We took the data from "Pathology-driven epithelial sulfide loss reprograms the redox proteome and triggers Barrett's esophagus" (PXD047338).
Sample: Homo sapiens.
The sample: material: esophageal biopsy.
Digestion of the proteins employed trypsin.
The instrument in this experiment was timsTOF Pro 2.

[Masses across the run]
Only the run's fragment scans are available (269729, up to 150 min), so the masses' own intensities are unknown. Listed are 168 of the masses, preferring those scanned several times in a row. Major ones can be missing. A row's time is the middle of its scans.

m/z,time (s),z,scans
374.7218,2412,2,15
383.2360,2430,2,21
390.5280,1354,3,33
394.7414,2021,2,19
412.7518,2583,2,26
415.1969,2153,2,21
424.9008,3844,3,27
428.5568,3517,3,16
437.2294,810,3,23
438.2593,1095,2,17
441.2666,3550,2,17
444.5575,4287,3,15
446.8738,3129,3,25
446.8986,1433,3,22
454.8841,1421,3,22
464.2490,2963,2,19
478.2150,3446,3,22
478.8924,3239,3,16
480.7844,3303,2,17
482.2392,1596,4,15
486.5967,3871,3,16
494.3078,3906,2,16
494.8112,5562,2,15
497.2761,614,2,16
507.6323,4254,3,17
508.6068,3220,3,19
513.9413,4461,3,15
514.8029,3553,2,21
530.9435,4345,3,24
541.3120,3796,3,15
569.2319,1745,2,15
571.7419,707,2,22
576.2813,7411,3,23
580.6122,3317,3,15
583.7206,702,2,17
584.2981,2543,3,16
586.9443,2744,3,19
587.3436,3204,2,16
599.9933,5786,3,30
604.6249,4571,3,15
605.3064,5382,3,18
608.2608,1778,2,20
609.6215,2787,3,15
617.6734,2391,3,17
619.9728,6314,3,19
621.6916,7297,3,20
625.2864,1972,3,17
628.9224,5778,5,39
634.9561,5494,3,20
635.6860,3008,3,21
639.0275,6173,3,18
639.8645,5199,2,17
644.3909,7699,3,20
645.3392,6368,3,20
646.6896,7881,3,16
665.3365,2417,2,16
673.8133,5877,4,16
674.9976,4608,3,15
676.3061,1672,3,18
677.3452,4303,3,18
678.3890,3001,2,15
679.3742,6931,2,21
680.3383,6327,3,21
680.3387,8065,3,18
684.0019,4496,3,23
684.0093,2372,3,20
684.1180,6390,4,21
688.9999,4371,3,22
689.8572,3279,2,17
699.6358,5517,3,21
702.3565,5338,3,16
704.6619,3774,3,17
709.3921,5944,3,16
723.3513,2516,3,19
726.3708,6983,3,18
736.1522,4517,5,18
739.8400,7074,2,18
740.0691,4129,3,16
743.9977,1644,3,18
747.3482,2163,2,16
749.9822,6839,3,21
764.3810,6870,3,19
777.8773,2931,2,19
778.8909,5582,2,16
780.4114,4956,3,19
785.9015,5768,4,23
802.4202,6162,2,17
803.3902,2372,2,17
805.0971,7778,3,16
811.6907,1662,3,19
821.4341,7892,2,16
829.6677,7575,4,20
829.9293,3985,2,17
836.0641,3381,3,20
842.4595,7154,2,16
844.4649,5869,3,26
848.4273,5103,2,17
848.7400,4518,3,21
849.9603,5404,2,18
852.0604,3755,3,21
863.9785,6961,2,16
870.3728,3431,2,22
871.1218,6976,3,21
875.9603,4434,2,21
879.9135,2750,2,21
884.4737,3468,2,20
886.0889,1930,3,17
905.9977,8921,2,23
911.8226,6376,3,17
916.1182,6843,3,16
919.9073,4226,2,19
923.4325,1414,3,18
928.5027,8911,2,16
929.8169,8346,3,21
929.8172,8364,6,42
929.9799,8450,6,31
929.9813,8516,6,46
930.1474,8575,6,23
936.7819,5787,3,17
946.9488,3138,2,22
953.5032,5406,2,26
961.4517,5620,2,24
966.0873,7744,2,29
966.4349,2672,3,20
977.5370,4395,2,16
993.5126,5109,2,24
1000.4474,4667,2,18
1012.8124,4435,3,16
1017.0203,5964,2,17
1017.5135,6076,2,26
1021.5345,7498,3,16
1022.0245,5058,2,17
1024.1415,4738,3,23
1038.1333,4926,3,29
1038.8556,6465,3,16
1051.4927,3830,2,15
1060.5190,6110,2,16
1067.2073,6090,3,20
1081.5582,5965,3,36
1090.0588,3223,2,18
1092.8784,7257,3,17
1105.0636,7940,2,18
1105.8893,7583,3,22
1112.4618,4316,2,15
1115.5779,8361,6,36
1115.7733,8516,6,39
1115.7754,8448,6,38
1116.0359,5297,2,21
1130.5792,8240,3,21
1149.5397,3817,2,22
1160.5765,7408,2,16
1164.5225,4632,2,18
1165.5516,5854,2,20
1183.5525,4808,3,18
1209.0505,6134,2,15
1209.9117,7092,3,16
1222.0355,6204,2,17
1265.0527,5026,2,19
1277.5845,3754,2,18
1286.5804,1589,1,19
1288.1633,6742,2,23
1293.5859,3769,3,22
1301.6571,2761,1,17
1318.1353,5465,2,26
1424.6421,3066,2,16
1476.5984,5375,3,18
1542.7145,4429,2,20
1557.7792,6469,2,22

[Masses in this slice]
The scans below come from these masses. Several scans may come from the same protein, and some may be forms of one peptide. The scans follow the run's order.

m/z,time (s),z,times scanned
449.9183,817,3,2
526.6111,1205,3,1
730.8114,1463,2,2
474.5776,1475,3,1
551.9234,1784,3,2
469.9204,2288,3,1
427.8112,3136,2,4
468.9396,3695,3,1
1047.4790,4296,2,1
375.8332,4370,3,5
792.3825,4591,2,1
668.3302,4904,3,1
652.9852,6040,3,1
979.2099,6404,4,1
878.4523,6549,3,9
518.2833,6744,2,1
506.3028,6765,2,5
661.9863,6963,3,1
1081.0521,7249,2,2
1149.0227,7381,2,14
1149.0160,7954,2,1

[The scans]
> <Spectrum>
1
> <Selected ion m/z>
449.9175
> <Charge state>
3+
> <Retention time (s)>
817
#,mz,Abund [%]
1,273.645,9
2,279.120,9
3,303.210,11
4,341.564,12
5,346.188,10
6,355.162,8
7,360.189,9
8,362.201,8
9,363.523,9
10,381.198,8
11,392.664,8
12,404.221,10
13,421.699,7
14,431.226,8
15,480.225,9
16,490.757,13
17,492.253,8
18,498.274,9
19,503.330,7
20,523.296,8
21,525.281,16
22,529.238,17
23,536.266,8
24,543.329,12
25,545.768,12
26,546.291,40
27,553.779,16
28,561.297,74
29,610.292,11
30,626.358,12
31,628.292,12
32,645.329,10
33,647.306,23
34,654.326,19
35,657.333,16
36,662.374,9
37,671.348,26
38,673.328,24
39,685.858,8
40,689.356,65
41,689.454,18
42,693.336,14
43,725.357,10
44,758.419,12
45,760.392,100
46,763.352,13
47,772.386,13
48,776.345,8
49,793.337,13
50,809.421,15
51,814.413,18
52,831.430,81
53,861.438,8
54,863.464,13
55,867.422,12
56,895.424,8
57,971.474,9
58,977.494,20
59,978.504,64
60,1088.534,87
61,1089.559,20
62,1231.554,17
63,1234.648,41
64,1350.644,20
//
Peak assignments: y2 +KR (303.210), y4 +EE (561.297), y5 +Q (689.356), y6 +A (760.392), y7 +A (831.430), y8 +F (978.504), y9 2+ +Q (553.779), y10 +K (1234.648), y5-H2O (671.348)
Proposed sequence: IKQFAAQEEKR (secure, 99%)

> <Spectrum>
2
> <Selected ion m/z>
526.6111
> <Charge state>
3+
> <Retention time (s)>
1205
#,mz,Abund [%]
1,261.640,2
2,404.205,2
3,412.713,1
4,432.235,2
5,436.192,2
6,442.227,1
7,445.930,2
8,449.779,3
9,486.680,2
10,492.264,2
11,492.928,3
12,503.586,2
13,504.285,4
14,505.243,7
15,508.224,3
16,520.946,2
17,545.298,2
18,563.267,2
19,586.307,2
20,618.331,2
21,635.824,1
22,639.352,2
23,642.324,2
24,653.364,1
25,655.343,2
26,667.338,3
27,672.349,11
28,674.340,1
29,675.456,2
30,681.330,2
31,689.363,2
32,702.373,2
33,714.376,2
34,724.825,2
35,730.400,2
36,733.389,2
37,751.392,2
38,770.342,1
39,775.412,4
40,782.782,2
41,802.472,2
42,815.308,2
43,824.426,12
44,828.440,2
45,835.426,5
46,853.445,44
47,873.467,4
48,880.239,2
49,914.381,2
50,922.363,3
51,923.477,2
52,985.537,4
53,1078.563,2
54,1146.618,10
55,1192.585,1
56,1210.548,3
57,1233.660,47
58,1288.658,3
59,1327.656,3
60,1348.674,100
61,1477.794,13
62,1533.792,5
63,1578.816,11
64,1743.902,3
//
Peak assignments: y5 (689.363), y9 2+ (545.298), y10 +G (1146.618), y11 +S (1233.660), y12 +D (1348.674), y13 3+ +K (492.928), b13 2+ (702.373), y5-NH3 (672.349), y8-NH3 (985.537), p-NH3 3+ (520.946)
Proposed sequence: TKDSGSISLQETRR (probable, 90%)

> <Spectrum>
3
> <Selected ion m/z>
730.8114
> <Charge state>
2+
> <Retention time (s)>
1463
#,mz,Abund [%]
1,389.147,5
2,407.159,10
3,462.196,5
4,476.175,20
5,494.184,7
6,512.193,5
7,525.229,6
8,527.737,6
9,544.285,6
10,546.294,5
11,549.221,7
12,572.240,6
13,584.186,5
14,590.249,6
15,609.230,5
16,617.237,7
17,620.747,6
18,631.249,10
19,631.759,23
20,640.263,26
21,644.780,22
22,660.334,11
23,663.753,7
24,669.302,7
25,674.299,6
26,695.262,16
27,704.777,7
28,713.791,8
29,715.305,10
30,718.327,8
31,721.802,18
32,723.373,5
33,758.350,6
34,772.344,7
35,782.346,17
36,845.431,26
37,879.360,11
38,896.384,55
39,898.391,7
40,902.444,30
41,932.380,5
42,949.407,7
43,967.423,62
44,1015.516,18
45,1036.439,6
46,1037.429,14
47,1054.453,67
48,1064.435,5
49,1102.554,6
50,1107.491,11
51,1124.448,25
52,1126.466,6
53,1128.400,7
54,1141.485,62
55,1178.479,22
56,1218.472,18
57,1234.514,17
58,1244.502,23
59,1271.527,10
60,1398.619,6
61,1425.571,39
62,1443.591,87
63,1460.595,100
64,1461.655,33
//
Peak assignments: y4 (512.193), y6 +NR (782.346), y7 +N (896.384), y8 +A (967.423), y9 +S (1054.453), y9 2+ (527.737), y10 +S (1141.485), y11 2+ +F (644.780), b4 (407.159), b5 +S (494.184), b9 (949.407), b10 +D (1064.435), b11 +N (1178.479), b12 2+ +T (640.263), y7-NH3 (879.360), y9-H2O (1036.439), y9-NH3 (1037.429), y10-NH3 (1124.448), y11-NH3 (1271.527), b4-H2O (389.147), b5-H2O (476.175), b9-NH3 (932.380), b12-NH3 2+ (631.759), p-H2O 2+ (721.802), p (1460.595)
Proposed sequence: GDFSSANNRDNTY (secure, 99%)

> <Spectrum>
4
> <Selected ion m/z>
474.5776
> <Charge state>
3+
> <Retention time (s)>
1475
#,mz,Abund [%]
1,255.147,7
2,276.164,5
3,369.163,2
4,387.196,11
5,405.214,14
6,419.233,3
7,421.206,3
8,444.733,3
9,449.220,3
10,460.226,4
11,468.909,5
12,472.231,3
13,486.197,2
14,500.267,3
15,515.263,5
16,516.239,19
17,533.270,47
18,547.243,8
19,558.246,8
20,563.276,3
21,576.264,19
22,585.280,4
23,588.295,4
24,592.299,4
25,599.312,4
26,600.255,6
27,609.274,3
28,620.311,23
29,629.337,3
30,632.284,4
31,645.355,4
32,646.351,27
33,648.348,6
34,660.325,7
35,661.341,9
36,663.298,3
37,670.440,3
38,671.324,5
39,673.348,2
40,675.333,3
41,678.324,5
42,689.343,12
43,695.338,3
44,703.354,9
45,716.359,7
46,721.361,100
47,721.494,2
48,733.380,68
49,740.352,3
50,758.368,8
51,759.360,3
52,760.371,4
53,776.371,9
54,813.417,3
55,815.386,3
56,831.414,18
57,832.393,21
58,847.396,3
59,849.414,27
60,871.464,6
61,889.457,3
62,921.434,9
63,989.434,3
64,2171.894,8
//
Peak assignments: y2 +TR (276.164), y3 +E (405.214), y4 +Q (533.270), y5 +L (646.351), y6 +S (733.380), b6 (576.264), b7 +I (689.343), b8 +S (776.371), b9 +L (889.457), y3-H2O (387.196), y4-H2O (515.263), y4-NH3 (516.239), y5-NH3 (629.337), y6-NH3 (716.359), b6-H2O (558.246), b7-H2O (671.324), b8-H2O (758.368), b8-NH3 (759.360), b9-H2O (871.464), b10-H2O 2+ (500.267), p-NH3 3+ (468.909)
Proposed sequence: TKDSGSISLQETR (secure, 99%)

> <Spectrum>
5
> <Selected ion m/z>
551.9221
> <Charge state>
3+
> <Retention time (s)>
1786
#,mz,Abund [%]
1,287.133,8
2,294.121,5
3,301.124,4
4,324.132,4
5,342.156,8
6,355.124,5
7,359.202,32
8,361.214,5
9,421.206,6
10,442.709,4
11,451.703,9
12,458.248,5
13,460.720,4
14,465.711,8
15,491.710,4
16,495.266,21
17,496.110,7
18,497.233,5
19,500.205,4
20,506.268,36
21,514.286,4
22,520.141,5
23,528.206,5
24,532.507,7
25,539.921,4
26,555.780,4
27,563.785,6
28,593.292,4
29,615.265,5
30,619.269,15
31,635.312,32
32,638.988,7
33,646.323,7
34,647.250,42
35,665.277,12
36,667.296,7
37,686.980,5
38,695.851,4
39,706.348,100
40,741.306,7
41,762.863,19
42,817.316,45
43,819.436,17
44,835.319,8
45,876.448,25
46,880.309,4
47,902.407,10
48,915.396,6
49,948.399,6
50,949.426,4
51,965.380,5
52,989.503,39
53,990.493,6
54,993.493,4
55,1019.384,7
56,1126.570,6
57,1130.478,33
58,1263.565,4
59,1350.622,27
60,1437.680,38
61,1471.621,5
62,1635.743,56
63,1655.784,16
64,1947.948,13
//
Peak assignments: y3 +PSR (359.202), y4 +F (506.268), y5 +E (635.312), y6 +A (706.348), y7 +I (819.436), y8 +G (876.448), y9 +P(ox) (989.503), y9 2+ (495.266), y10 +H (1126.570), y10 2+ (563.785), y13 +SSH (1437.680), y14 2+ +S (762.863), b5 (528.206), b6 +H (665.277), b8 +P(ox)G (835.319), b9 +I (948.399), b6-H2O (647.250), b6-H2O 2+ (324.132), b8-H2O (817.316), b9-H2O 2+ (465.711), b11-H2O (1130.478), a5 (500.205)
Proposed sequence: ESSSHHP(ox)GIAEFPSR (probable, 90%)

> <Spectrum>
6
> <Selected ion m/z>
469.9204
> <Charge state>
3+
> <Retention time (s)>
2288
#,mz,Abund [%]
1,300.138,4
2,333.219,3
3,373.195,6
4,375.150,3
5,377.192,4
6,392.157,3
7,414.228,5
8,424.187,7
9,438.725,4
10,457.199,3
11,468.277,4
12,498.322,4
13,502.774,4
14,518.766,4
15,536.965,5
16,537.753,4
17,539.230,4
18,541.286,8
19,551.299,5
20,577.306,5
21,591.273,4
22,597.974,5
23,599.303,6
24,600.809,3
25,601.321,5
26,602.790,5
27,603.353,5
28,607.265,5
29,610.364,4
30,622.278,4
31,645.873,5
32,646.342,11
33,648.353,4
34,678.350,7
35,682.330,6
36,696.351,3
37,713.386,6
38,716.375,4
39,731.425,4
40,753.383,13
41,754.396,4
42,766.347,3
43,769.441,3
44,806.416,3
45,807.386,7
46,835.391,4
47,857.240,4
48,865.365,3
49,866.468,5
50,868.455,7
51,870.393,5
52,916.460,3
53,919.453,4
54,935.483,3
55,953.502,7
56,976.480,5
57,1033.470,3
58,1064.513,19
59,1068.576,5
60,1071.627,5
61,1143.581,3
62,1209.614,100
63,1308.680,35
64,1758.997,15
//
Peak assignments: y3 +VSK (333.219), y6 +KEM(diox) (753.383), y6 2+ (377.192), y7 +L (866.468), y8 +S (953.502), y9 2+ +Q (541.286), y11 +GA (1209.614), y12 +V (1308.680), y5-H2O (607.265), y8-H2O (935.483), y9-NH3 (1064.513), y12-NH3 2+ (646.342)
Proposed sequence: VVGAQSLKEM(diox)VSK (probable, 85%)

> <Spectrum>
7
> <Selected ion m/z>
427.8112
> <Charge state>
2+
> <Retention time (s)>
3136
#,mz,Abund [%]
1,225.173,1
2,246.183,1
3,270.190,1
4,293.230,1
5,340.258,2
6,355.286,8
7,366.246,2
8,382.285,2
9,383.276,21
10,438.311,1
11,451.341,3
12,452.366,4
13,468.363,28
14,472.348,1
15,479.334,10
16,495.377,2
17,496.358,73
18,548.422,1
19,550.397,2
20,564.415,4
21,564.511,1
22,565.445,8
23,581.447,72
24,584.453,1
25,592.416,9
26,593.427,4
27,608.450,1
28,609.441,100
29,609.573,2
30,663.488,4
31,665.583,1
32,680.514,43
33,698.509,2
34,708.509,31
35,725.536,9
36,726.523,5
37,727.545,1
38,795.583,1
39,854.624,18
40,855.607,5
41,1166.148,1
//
Peak assignments: y2 +VK (246.183), y4 +LL (472.348), y6 +II (698.509), b2 +RI (270.190), b3 +I (383.276), b4 +L (496.358), b5 +L (609.441), b6 +V (708.509), b3-NH3 (366.246), b4-NH3 (479.334), b5-NH3 (592.416), a3 (355.286), a4 (468.363), a5 (581.447), a6 (680.514), int. IIL (340.258)
Proposed sequence: RIILLVK (probable, 85%)

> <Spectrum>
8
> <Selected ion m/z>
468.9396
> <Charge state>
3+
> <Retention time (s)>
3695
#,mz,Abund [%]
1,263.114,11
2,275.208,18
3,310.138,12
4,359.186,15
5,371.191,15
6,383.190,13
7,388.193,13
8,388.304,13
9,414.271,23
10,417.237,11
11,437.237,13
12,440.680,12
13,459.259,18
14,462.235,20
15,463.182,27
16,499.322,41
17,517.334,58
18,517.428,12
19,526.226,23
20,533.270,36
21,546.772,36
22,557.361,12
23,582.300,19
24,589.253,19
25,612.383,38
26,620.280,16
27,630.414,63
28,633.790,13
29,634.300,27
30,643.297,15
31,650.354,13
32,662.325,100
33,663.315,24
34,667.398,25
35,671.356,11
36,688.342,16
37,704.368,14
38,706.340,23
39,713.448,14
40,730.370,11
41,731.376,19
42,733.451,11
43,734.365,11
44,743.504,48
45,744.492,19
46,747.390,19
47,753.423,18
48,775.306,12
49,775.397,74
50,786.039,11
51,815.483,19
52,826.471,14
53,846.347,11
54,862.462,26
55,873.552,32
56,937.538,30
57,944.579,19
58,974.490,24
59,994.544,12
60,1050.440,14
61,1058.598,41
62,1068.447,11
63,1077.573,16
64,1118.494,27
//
Peak assignments: y2 +KK (275.208), y4 +EI (517.334), y5 +L (630.414), y6 +L (743.504), y9 +DAE (1058.598), y11 2+ +KF (667.398), b4 (462.235), b5 +A (533.270), b6 +E (662.325), b7 +L (775.397), y4-H2O (499.322), int. FDAE (463.182)
Proposed sequence: AKFDAELLEIKK (secure, 99%)

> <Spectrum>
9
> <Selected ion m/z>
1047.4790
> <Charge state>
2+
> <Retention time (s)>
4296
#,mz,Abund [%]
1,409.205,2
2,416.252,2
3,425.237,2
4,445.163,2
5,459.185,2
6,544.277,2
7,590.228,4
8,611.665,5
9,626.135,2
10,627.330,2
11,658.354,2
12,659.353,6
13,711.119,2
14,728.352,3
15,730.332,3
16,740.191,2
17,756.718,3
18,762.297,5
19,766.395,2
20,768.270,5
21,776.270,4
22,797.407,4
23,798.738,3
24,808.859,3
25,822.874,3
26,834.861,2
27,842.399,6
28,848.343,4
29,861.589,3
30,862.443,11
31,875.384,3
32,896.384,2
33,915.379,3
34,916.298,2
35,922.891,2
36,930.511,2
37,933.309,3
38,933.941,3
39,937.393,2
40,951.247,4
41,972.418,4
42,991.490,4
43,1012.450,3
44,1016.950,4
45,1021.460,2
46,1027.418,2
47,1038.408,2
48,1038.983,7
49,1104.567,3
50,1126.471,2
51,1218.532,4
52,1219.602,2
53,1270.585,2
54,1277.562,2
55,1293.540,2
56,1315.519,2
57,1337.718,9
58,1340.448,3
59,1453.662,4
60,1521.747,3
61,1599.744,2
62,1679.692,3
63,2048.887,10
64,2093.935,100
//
Peak assignments: y4 (416.252), y6 +QN (658.354), y8 +GF (862.443), y9 +E (991.490), y10 +L (1104.567), y11 +D (1219.602), b4 (445.163), b7 +EST (762.297), b8 +L (875.384), y10-NH3 2+ (544.277), p-NH3 2+ (1038.983)
Proposed sequence: NNESESTLDLEGFQNPTAK (probable, 90%)

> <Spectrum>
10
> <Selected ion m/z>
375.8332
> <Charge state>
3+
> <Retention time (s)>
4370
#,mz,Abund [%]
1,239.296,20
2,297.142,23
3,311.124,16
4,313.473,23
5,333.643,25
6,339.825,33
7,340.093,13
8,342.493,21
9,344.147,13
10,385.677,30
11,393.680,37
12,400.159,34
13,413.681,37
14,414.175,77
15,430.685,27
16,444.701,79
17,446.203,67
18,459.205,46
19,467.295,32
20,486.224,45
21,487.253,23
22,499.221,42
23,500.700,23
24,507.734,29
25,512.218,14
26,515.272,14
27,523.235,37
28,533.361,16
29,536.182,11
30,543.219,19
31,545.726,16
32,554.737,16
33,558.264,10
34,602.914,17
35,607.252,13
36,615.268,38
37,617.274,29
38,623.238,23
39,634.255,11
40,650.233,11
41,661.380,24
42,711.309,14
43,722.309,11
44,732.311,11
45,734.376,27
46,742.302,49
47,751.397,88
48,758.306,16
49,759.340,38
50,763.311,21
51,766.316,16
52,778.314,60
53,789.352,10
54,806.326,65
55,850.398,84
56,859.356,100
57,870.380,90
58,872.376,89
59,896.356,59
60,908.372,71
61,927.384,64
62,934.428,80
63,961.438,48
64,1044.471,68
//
Peak assignments: -
Proposed sequence: no peptide assigned

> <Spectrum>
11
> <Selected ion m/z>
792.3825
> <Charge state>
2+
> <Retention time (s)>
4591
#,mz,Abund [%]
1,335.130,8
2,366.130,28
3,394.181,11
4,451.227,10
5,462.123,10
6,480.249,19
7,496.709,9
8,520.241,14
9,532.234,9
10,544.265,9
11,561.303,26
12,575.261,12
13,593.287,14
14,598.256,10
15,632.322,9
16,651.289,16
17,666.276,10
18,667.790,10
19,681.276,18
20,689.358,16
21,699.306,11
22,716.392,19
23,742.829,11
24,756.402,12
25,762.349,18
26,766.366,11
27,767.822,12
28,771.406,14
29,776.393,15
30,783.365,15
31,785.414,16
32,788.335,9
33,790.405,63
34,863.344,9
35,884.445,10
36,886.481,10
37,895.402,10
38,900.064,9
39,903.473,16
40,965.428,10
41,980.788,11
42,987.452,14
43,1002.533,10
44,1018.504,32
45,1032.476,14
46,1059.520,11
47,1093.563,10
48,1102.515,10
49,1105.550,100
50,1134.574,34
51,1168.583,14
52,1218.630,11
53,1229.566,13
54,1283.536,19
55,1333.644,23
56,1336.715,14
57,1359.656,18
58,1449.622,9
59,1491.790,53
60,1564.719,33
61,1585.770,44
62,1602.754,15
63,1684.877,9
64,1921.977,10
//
Peak assignments: y5 (561.303), y6 +Q (689.358), y7 +T (790.405), y9 +DI (1018.504), y10 +S (1105.550), y11 +L (1218.630), y12 +D (1333.644), b3 +SYD (366.130), b6 +LSD (681.276), b8 +IT (895.402), y5-NH3 (544.265), p-H2O 2+ (783.365)
Proposed sequence: SYDLSDITQADLSR (secure, 99%)

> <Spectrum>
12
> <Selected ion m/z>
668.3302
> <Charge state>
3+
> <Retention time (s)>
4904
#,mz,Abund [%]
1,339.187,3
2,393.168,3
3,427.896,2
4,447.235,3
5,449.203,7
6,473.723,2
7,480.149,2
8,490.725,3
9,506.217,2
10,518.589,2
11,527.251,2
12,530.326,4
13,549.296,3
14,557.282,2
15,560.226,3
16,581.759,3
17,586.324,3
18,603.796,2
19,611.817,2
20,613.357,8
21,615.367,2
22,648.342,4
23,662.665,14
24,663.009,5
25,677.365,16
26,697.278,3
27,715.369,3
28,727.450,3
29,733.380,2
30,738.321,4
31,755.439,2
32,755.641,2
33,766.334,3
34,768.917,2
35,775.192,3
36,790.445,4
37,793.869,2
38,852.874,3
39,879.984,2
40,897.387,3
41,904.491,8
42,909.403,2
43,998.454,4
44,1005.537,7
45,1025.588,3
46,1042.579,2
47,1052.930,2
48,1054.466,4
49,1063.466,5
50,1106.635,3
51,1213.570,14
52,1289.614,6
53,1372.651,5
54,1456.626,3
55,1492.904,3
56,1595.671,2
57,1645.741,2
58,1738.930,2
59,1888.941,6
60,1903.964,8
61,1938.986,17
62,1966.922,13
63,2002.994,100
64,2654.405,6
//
Peak assignments: y4 (530.326), y5 +M(ox) (677.365), y5 2+ (339.187), y6 +I (790.445), y7 +N (904.491), y8 +T (1005.537), y16 (1888.941), b5 (560.226), b6 +H (697.278), b8 2+ +SL (449.203), b9 +T (998.454), b9-H2O 2+ (490.725), b13-NH3 (1456.626), p-NH3 3+ (662.665)
Proposed sequence: NN(deam)KDSHSLTTNIM(ox)EILR (uncertain, 50%) / N(deam)NKDSHSLTTNIM(ox)EILR (uncertain, 45%)
Same sequence; the site is what is uncertain.

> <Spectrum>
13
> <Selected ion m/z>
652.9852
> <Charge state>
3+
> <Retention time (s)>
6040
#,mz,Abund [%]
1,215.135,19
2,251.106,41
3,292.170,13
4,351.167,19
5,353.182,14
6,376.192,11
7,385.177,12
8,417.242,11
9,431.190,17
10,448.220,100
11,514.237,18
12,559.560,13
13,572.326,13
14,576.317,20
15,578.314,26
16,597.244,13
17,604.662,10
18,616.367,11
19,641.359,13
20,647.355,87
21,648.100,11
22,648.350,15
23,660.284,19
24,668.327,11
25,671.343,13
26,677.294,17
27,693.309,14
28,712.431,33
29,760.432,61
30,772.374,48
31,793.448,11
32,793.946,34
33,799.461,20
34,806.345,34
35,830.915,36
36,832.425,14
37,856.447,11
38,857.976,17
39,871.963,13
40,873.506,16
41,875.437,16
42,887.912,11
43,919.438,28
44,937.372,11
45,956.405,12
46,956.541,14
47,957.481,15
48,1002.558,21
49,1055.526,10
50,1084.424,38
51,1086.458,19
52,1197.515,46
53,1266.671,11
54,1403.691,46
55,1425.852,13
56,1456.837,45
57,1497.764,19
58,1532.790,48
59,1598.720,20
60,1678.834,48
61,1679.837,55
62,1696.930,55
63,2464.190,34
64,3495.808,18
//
Peak assignments: y3 +GQF (351.167), y4 +P (448.220), y5 +K (576.317), y6 +A (647.355), y7 +L (760.432), y8 +L (873.506), y9 +E (1002.558), y11 +TY (1266.671), y15 (1678.834), b9 (1084.424), b10 +L (1197.515), b15 2+ (832.425), y4-NH3 (431.190), y15-H2O 2+ (830.915), b8-H2O (937.372), b16-NH3 2+ (887.912), a2 (251.106), y15 isotope (1679.837)
Proposed sequence: DYFGAHTYELLAKPGQF (secure, 99%)

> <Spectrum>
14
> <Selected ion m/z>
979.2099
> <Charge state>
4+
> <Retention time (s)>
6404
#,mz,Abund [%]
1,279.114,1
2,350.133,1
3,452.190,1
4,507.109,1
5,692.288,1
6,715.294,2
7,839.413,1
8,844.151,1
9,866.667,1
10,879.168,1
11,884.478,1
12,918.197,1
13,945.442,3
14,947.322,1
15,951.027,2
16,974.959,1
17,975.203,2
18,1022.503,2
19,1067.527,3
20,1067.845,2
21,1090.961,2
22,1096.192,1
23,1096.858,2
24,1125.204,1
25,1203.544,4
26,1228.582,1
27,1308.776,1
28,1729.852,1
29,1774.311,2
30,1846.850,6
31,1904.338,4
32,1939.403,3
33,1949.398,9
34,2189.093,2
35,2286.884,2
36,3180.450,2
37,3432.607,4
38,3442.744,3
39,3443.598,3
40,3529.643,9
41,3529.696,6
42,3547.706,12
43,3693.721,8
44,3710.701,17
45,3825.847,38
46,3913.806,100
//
Peak assignments: y7 (715.294), b19 (2189.093), b30 3+ (1096.192), b31 3+ +S (1125.204), b33 +SS (3547.706), b33 2+ (1774.311), b34 +Y (3710.701), y3-NH3 (350.133), b32-NH3 (3443.598), b33-H2O (3529.643), b34-NH3 (3693.721), b34-H2O 2+ (1846.850), p-NH3 4+ (974.959), p (3913.806), p-NH3 4+ isotope (975.203)
Proposed sequence: DYFGAHTYELLAKPGQFIHTNWTGHGGTVSSSSYNA (uncertain, 60%)

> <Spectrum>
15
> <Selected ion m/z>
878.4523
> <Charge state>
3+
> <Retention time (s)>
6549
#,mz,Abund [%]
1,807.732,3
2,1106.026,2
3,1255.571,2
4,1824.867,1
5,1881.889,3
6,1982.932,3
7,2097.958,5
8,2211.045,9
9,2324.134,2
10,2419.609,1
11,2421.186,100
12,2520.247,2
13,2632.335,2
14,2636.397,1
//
Peak assignments: y11 (1255.571), y16 (1824.867), y17 +G (1881.889), y18 +T (1982.932), y19 +D (2097.958), y20 +L (2211.045), y20 2+ (1106.026), y21 +L (2324.134), y22 +P (2421.186), y22 3+ (807.732), y23 +V (2520.247)
Proposed sequence: LVPLLDTGDIIIDGGNSEYRDTTR (probable, 90%)

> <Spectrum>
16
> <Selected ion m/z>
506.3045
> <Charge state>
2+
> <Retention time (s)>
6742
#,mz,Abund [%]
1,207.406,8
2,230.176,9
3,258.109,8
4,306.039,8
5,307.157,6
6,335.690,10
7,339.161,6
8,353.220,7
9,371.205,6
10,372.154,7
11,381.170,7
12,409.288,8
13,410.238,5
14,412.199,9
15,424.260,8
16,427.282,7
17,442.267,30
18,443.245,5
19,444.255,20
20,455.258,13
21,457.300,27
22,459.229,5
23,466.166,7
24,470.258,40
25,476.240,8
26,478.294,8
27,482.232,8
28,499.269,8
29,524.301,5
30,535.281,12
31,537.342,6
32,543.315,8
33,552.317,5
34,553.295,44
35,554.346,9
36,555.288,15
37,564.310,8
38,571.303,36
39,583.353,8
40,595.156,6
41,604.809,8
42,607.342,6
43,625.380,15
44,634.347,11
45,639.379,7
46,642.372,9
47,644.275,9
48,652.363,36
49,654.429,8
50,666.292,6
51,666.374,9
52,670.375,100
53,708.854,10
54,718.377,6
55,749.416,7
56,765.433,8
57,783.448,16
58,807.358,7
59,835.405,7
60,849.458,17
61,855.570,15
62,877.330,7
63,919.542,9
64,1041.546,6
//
Peak assignments: b4 (443.245), b5 +Q (571.303), b6 +V (670.375), b7 +L (783.448), b5-H2O (553.295), b6-H2O (652.363), a5 (543.315), int. VLEQ (470.258)
Proposed sequence: TVLEQVLPI (probable, 90%)

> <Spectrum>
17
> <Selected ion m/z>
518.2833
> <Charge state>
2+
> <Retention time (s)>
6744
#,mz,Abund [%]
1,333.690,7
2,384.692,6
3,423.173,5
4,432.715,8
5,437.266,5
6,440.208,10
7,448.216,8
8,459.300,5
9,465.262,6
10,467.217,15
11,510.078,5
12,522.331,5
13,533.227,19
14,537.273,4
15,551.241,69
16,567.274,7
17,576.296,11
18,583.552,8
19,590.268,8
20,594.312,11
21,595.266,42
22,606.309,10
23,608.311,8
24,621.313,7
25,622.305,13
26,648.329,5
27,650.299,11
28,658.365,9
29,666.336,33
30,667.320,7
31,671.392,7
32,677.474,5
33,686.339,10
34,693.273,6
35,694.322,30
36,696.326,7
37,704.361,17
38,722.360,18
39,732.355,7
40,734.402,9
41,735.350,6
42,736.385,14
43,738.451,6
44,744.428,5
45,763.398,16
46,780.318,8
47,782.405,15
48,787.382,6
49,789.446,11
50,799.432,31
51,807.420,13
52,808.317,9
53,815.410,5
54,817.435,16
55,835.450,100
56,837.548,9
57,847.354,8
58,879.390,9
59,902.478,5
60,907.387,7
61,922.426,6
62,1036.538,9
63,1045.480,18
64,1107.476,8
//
Relative to scan 16, the neutral mass is about 23.96 Da heavier. Shifted by that mass: that scan's b5 to 595.266, b6 to 694.322, b7 to 807.420.
Peak assignments: y6 (722.360), y7 +L (835.450), b4 (467.217), b5 +Q (595.266), b6 +V (694.322), b7 +L (807.420), y6-H2O (704.361), y7-H2O (817.435), a5 (567.274), a6 (666.336)
Proposed sequence: TVLEQVLPI with an aluminium ion in place of three protons (+23.958 Da) (unlocalised) (probable, 90%)

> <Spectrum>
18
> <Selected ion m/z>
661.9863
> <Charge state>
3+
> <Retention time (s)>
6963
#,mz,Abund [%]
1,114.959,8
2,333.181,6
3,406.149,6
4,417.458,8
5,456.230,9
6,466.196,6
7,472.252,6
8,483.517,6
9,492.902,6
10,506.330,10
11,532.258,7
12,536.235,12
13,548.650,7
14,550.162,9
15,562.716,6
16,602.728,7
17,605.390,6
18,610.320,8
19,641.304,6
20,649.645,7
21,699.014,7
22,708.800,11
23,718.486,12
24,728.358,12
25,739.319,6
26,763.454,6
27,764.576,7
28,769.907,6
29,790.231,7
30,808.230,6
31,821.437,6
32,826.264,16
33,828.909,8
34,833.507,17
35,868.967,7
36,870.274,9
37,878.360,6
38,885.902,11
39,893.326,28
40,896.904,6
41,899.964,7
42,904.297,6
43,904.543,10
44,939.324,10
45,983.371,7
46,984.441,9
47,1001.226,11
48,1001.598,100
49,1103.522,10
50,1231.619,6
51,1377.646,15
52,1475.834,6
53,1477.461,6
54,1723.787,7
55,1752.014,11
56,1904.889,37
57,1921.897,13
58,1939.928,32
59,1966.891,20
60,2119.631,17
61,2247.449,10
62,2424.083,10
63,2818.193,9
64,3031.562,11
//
Peak assignments: y4 (506.330), y6 +IV (718.486), y7 +D (833.507), y8 +A (904.543), y9 +P (1001.598), b8 (870.274), y15-NH3 2+ (821.437)
Proposed sequence: EGDQTSNNIPADIVFVLK + an aluminium ion in place of three protons (+23.958 Da) (site open) (uncertain, 40%)

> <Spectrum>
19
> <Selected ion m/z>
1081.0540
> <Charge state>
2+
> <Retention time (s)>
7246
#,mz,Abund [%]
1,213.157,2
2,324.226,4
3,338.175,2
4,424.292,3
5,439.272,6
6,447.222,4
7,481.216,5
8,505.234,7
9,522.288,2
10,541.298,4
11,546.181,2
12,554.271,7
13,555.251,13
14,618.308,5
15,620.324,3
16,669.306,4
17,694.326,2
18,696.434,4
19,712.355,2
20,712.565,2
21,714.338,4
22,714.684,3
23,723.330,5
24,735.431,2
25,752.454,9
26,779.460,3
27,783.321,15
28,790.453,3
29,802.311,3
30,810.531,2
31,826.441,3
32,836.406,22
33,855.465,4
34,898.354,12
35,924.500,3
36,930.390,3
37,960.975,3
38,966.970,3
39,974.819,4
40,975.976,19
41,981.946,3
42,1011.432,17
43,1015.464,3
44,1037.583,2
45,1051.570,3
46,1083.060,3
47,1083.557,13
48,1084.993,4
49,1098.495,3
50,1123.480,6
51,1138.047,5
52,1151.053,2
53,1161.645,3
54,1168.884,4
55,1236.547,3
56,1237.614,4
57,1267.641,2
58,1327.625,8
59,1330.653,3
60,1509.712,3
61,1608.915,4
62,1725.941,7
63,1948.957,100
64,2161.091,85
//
Peak assignments: y7 (783.321), y8 +D (898.354), y9 +I (1011.432), y11 +II (1237.614), y18 (1948.957), b2 +LV (213.157), b7 (752.454), b9 +GD (924.500), b10 +I (1037.583), p (2161.091), int. PLL (324.226)
Proposed sequence: LVPLLDTGDIIIDGGN(deam)SEYR (uncertain, 40%)

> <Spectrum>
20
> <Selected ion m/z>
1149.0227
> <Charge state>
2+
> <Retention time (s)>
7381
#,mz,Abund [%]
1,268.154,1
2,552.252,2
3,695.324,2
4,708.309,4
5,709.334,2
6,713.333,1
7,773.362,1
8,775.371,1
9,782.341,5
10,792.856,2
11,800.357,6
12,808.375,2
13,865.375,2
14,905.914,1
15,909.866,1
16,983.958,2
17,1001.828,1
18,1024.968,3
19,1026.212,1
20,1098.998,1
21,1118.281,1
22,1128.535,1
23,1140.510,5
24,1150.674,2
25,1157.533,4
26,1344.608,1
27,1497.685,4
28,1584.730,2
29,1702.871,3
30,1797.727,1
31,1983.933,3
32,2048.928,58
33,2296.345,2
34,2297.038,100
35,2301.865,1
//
Peak assignments: y6 (708.309), y10 (1140.510), y13 +PM(ox)L (1497.685), y14 +S (1584.730), y14 2+ (792.856), y18 (2048.928), y18 2+ (1024.968), b6 (713.333), b7 +S (800.357), b10 +PM(ox)L (1157.533), b6-H2O (695.324), b7-H2O (782.341), p (2297.038)
Proposed sequence: TFP(ox)GFFSPM(ox)LGEFVSETESR (outside chance, 30%) / TFP(ox)GFFSP(ox)MLGEFVSETESR (outside chance, 5%)
Same sequence; the site is what is uncertain.

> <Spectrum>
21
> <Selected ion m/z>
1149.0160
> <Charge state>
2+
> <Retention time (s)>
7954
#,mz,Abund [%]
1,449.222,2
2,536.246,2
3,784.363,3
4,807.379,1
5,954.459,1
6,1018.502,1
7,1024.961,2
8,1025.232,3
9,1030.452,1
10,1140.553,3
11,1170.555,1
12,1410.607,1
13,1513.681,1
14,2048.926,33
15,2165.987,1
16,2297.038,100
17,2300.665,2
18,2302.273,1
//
Peak assignments: y7 (807.379), y8 +F (954.459), y13 (1513.681), y18 (2048.926), y18 2+ (1024.961), b7 (784.363), p (2297.038), int. PGFFS (536.246)
Proposed sequence: TFPGFFSPM(diox)LGEFVSETESR (uncertain, 40%)

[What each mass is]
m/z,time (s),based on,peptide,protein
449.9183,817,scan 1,IKQFAAQEEKR,SLK
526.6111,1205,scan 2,TKDSGSISLQETRR,SLK
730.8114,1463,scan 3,GDFSSANNRDNTY,FGA
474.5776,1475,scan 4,TKDSGSISLQETR,SLK
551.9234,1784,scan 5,ESSSHHP(ox)GIAEFPSR,FGA
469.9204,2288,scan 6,VVGAQSLKEM(diox)VSK,PGD
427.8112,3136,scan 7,RIILLVK,PGD
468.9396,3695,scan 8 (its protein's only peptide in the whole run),AKFDAELLEIKK,RWDD1 (rests on one peptide)
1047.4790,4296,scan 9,NNESESTLDLEGFQNPTAK,TUT7
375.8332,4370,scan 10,not assigned,-
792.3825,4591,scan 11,SYDLSDITQADLSR,LRCH4
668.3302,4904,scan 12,NN(deam)KDSHSLTTNIM(ox)EILR (site uncertain),FGA
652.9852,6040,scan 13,DYFGAHTYELLAKPGQF,PGD
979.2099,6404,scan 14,DYFGAHTYELLAKPGQFIHTNWTGHGGTVSSSSYNA (uncertain),"PGD, if the peptide is right"
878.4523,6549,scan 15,LVPLLDTGDIIIDGGNSEYRDTTR,PGD
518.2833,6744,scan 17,"TVLEQVLPI and an aluminium ion in place of three protons (+23.958 Da), position not fixed by the fragments",DNAJB1
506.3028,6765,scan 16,TVLEQVLPI,DNAJB1
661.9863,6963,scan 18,EGDQTSNNIPADIVFVLK + an aluminium ion in place of three protons (+23.958 Da) (site open) (only a guess),"DNAJB1, if the peptide is right"
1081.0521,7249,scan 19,LVPLLDTGDIIIDGGN(deam)SEYR (only a guess),"PGD, if the peptide is right"
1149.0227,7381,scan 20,TFP(ox)GFFSPM(ox)LGEFVSETESR (only a guess),"FGA, if the peptide is right"
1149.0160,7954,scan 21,TFPGFFSPM(diox)LGEFVSETESR (only a guess),"FGA, if the peptide is right"

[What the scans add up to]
- Scans 1, 2 and 4: 3 peptides of STE20-like serine/threonine-protein kinase (SLK, Q9H2G2). These scans cover residues 774-787 and 1105-1115 of its 1235 residues.
- Scans 3, 5 and 12: 3 peptides of Fibrinogen alpha chain (FGA, P02671). These scans cover residues 98-127 and 559-573 of its 866 residues. Scans 20 and 21 may belong here too.
- Scans 6, 7, 13 and 15: 4 peptides of 6-phosphogluconate dehydrogenase, decarboxylating (PGD, P52209). These scans cover residues 52-64, 70-76, 88-111 and 448-464 of its 483 residues. Scans 14 and 19 may belong here too.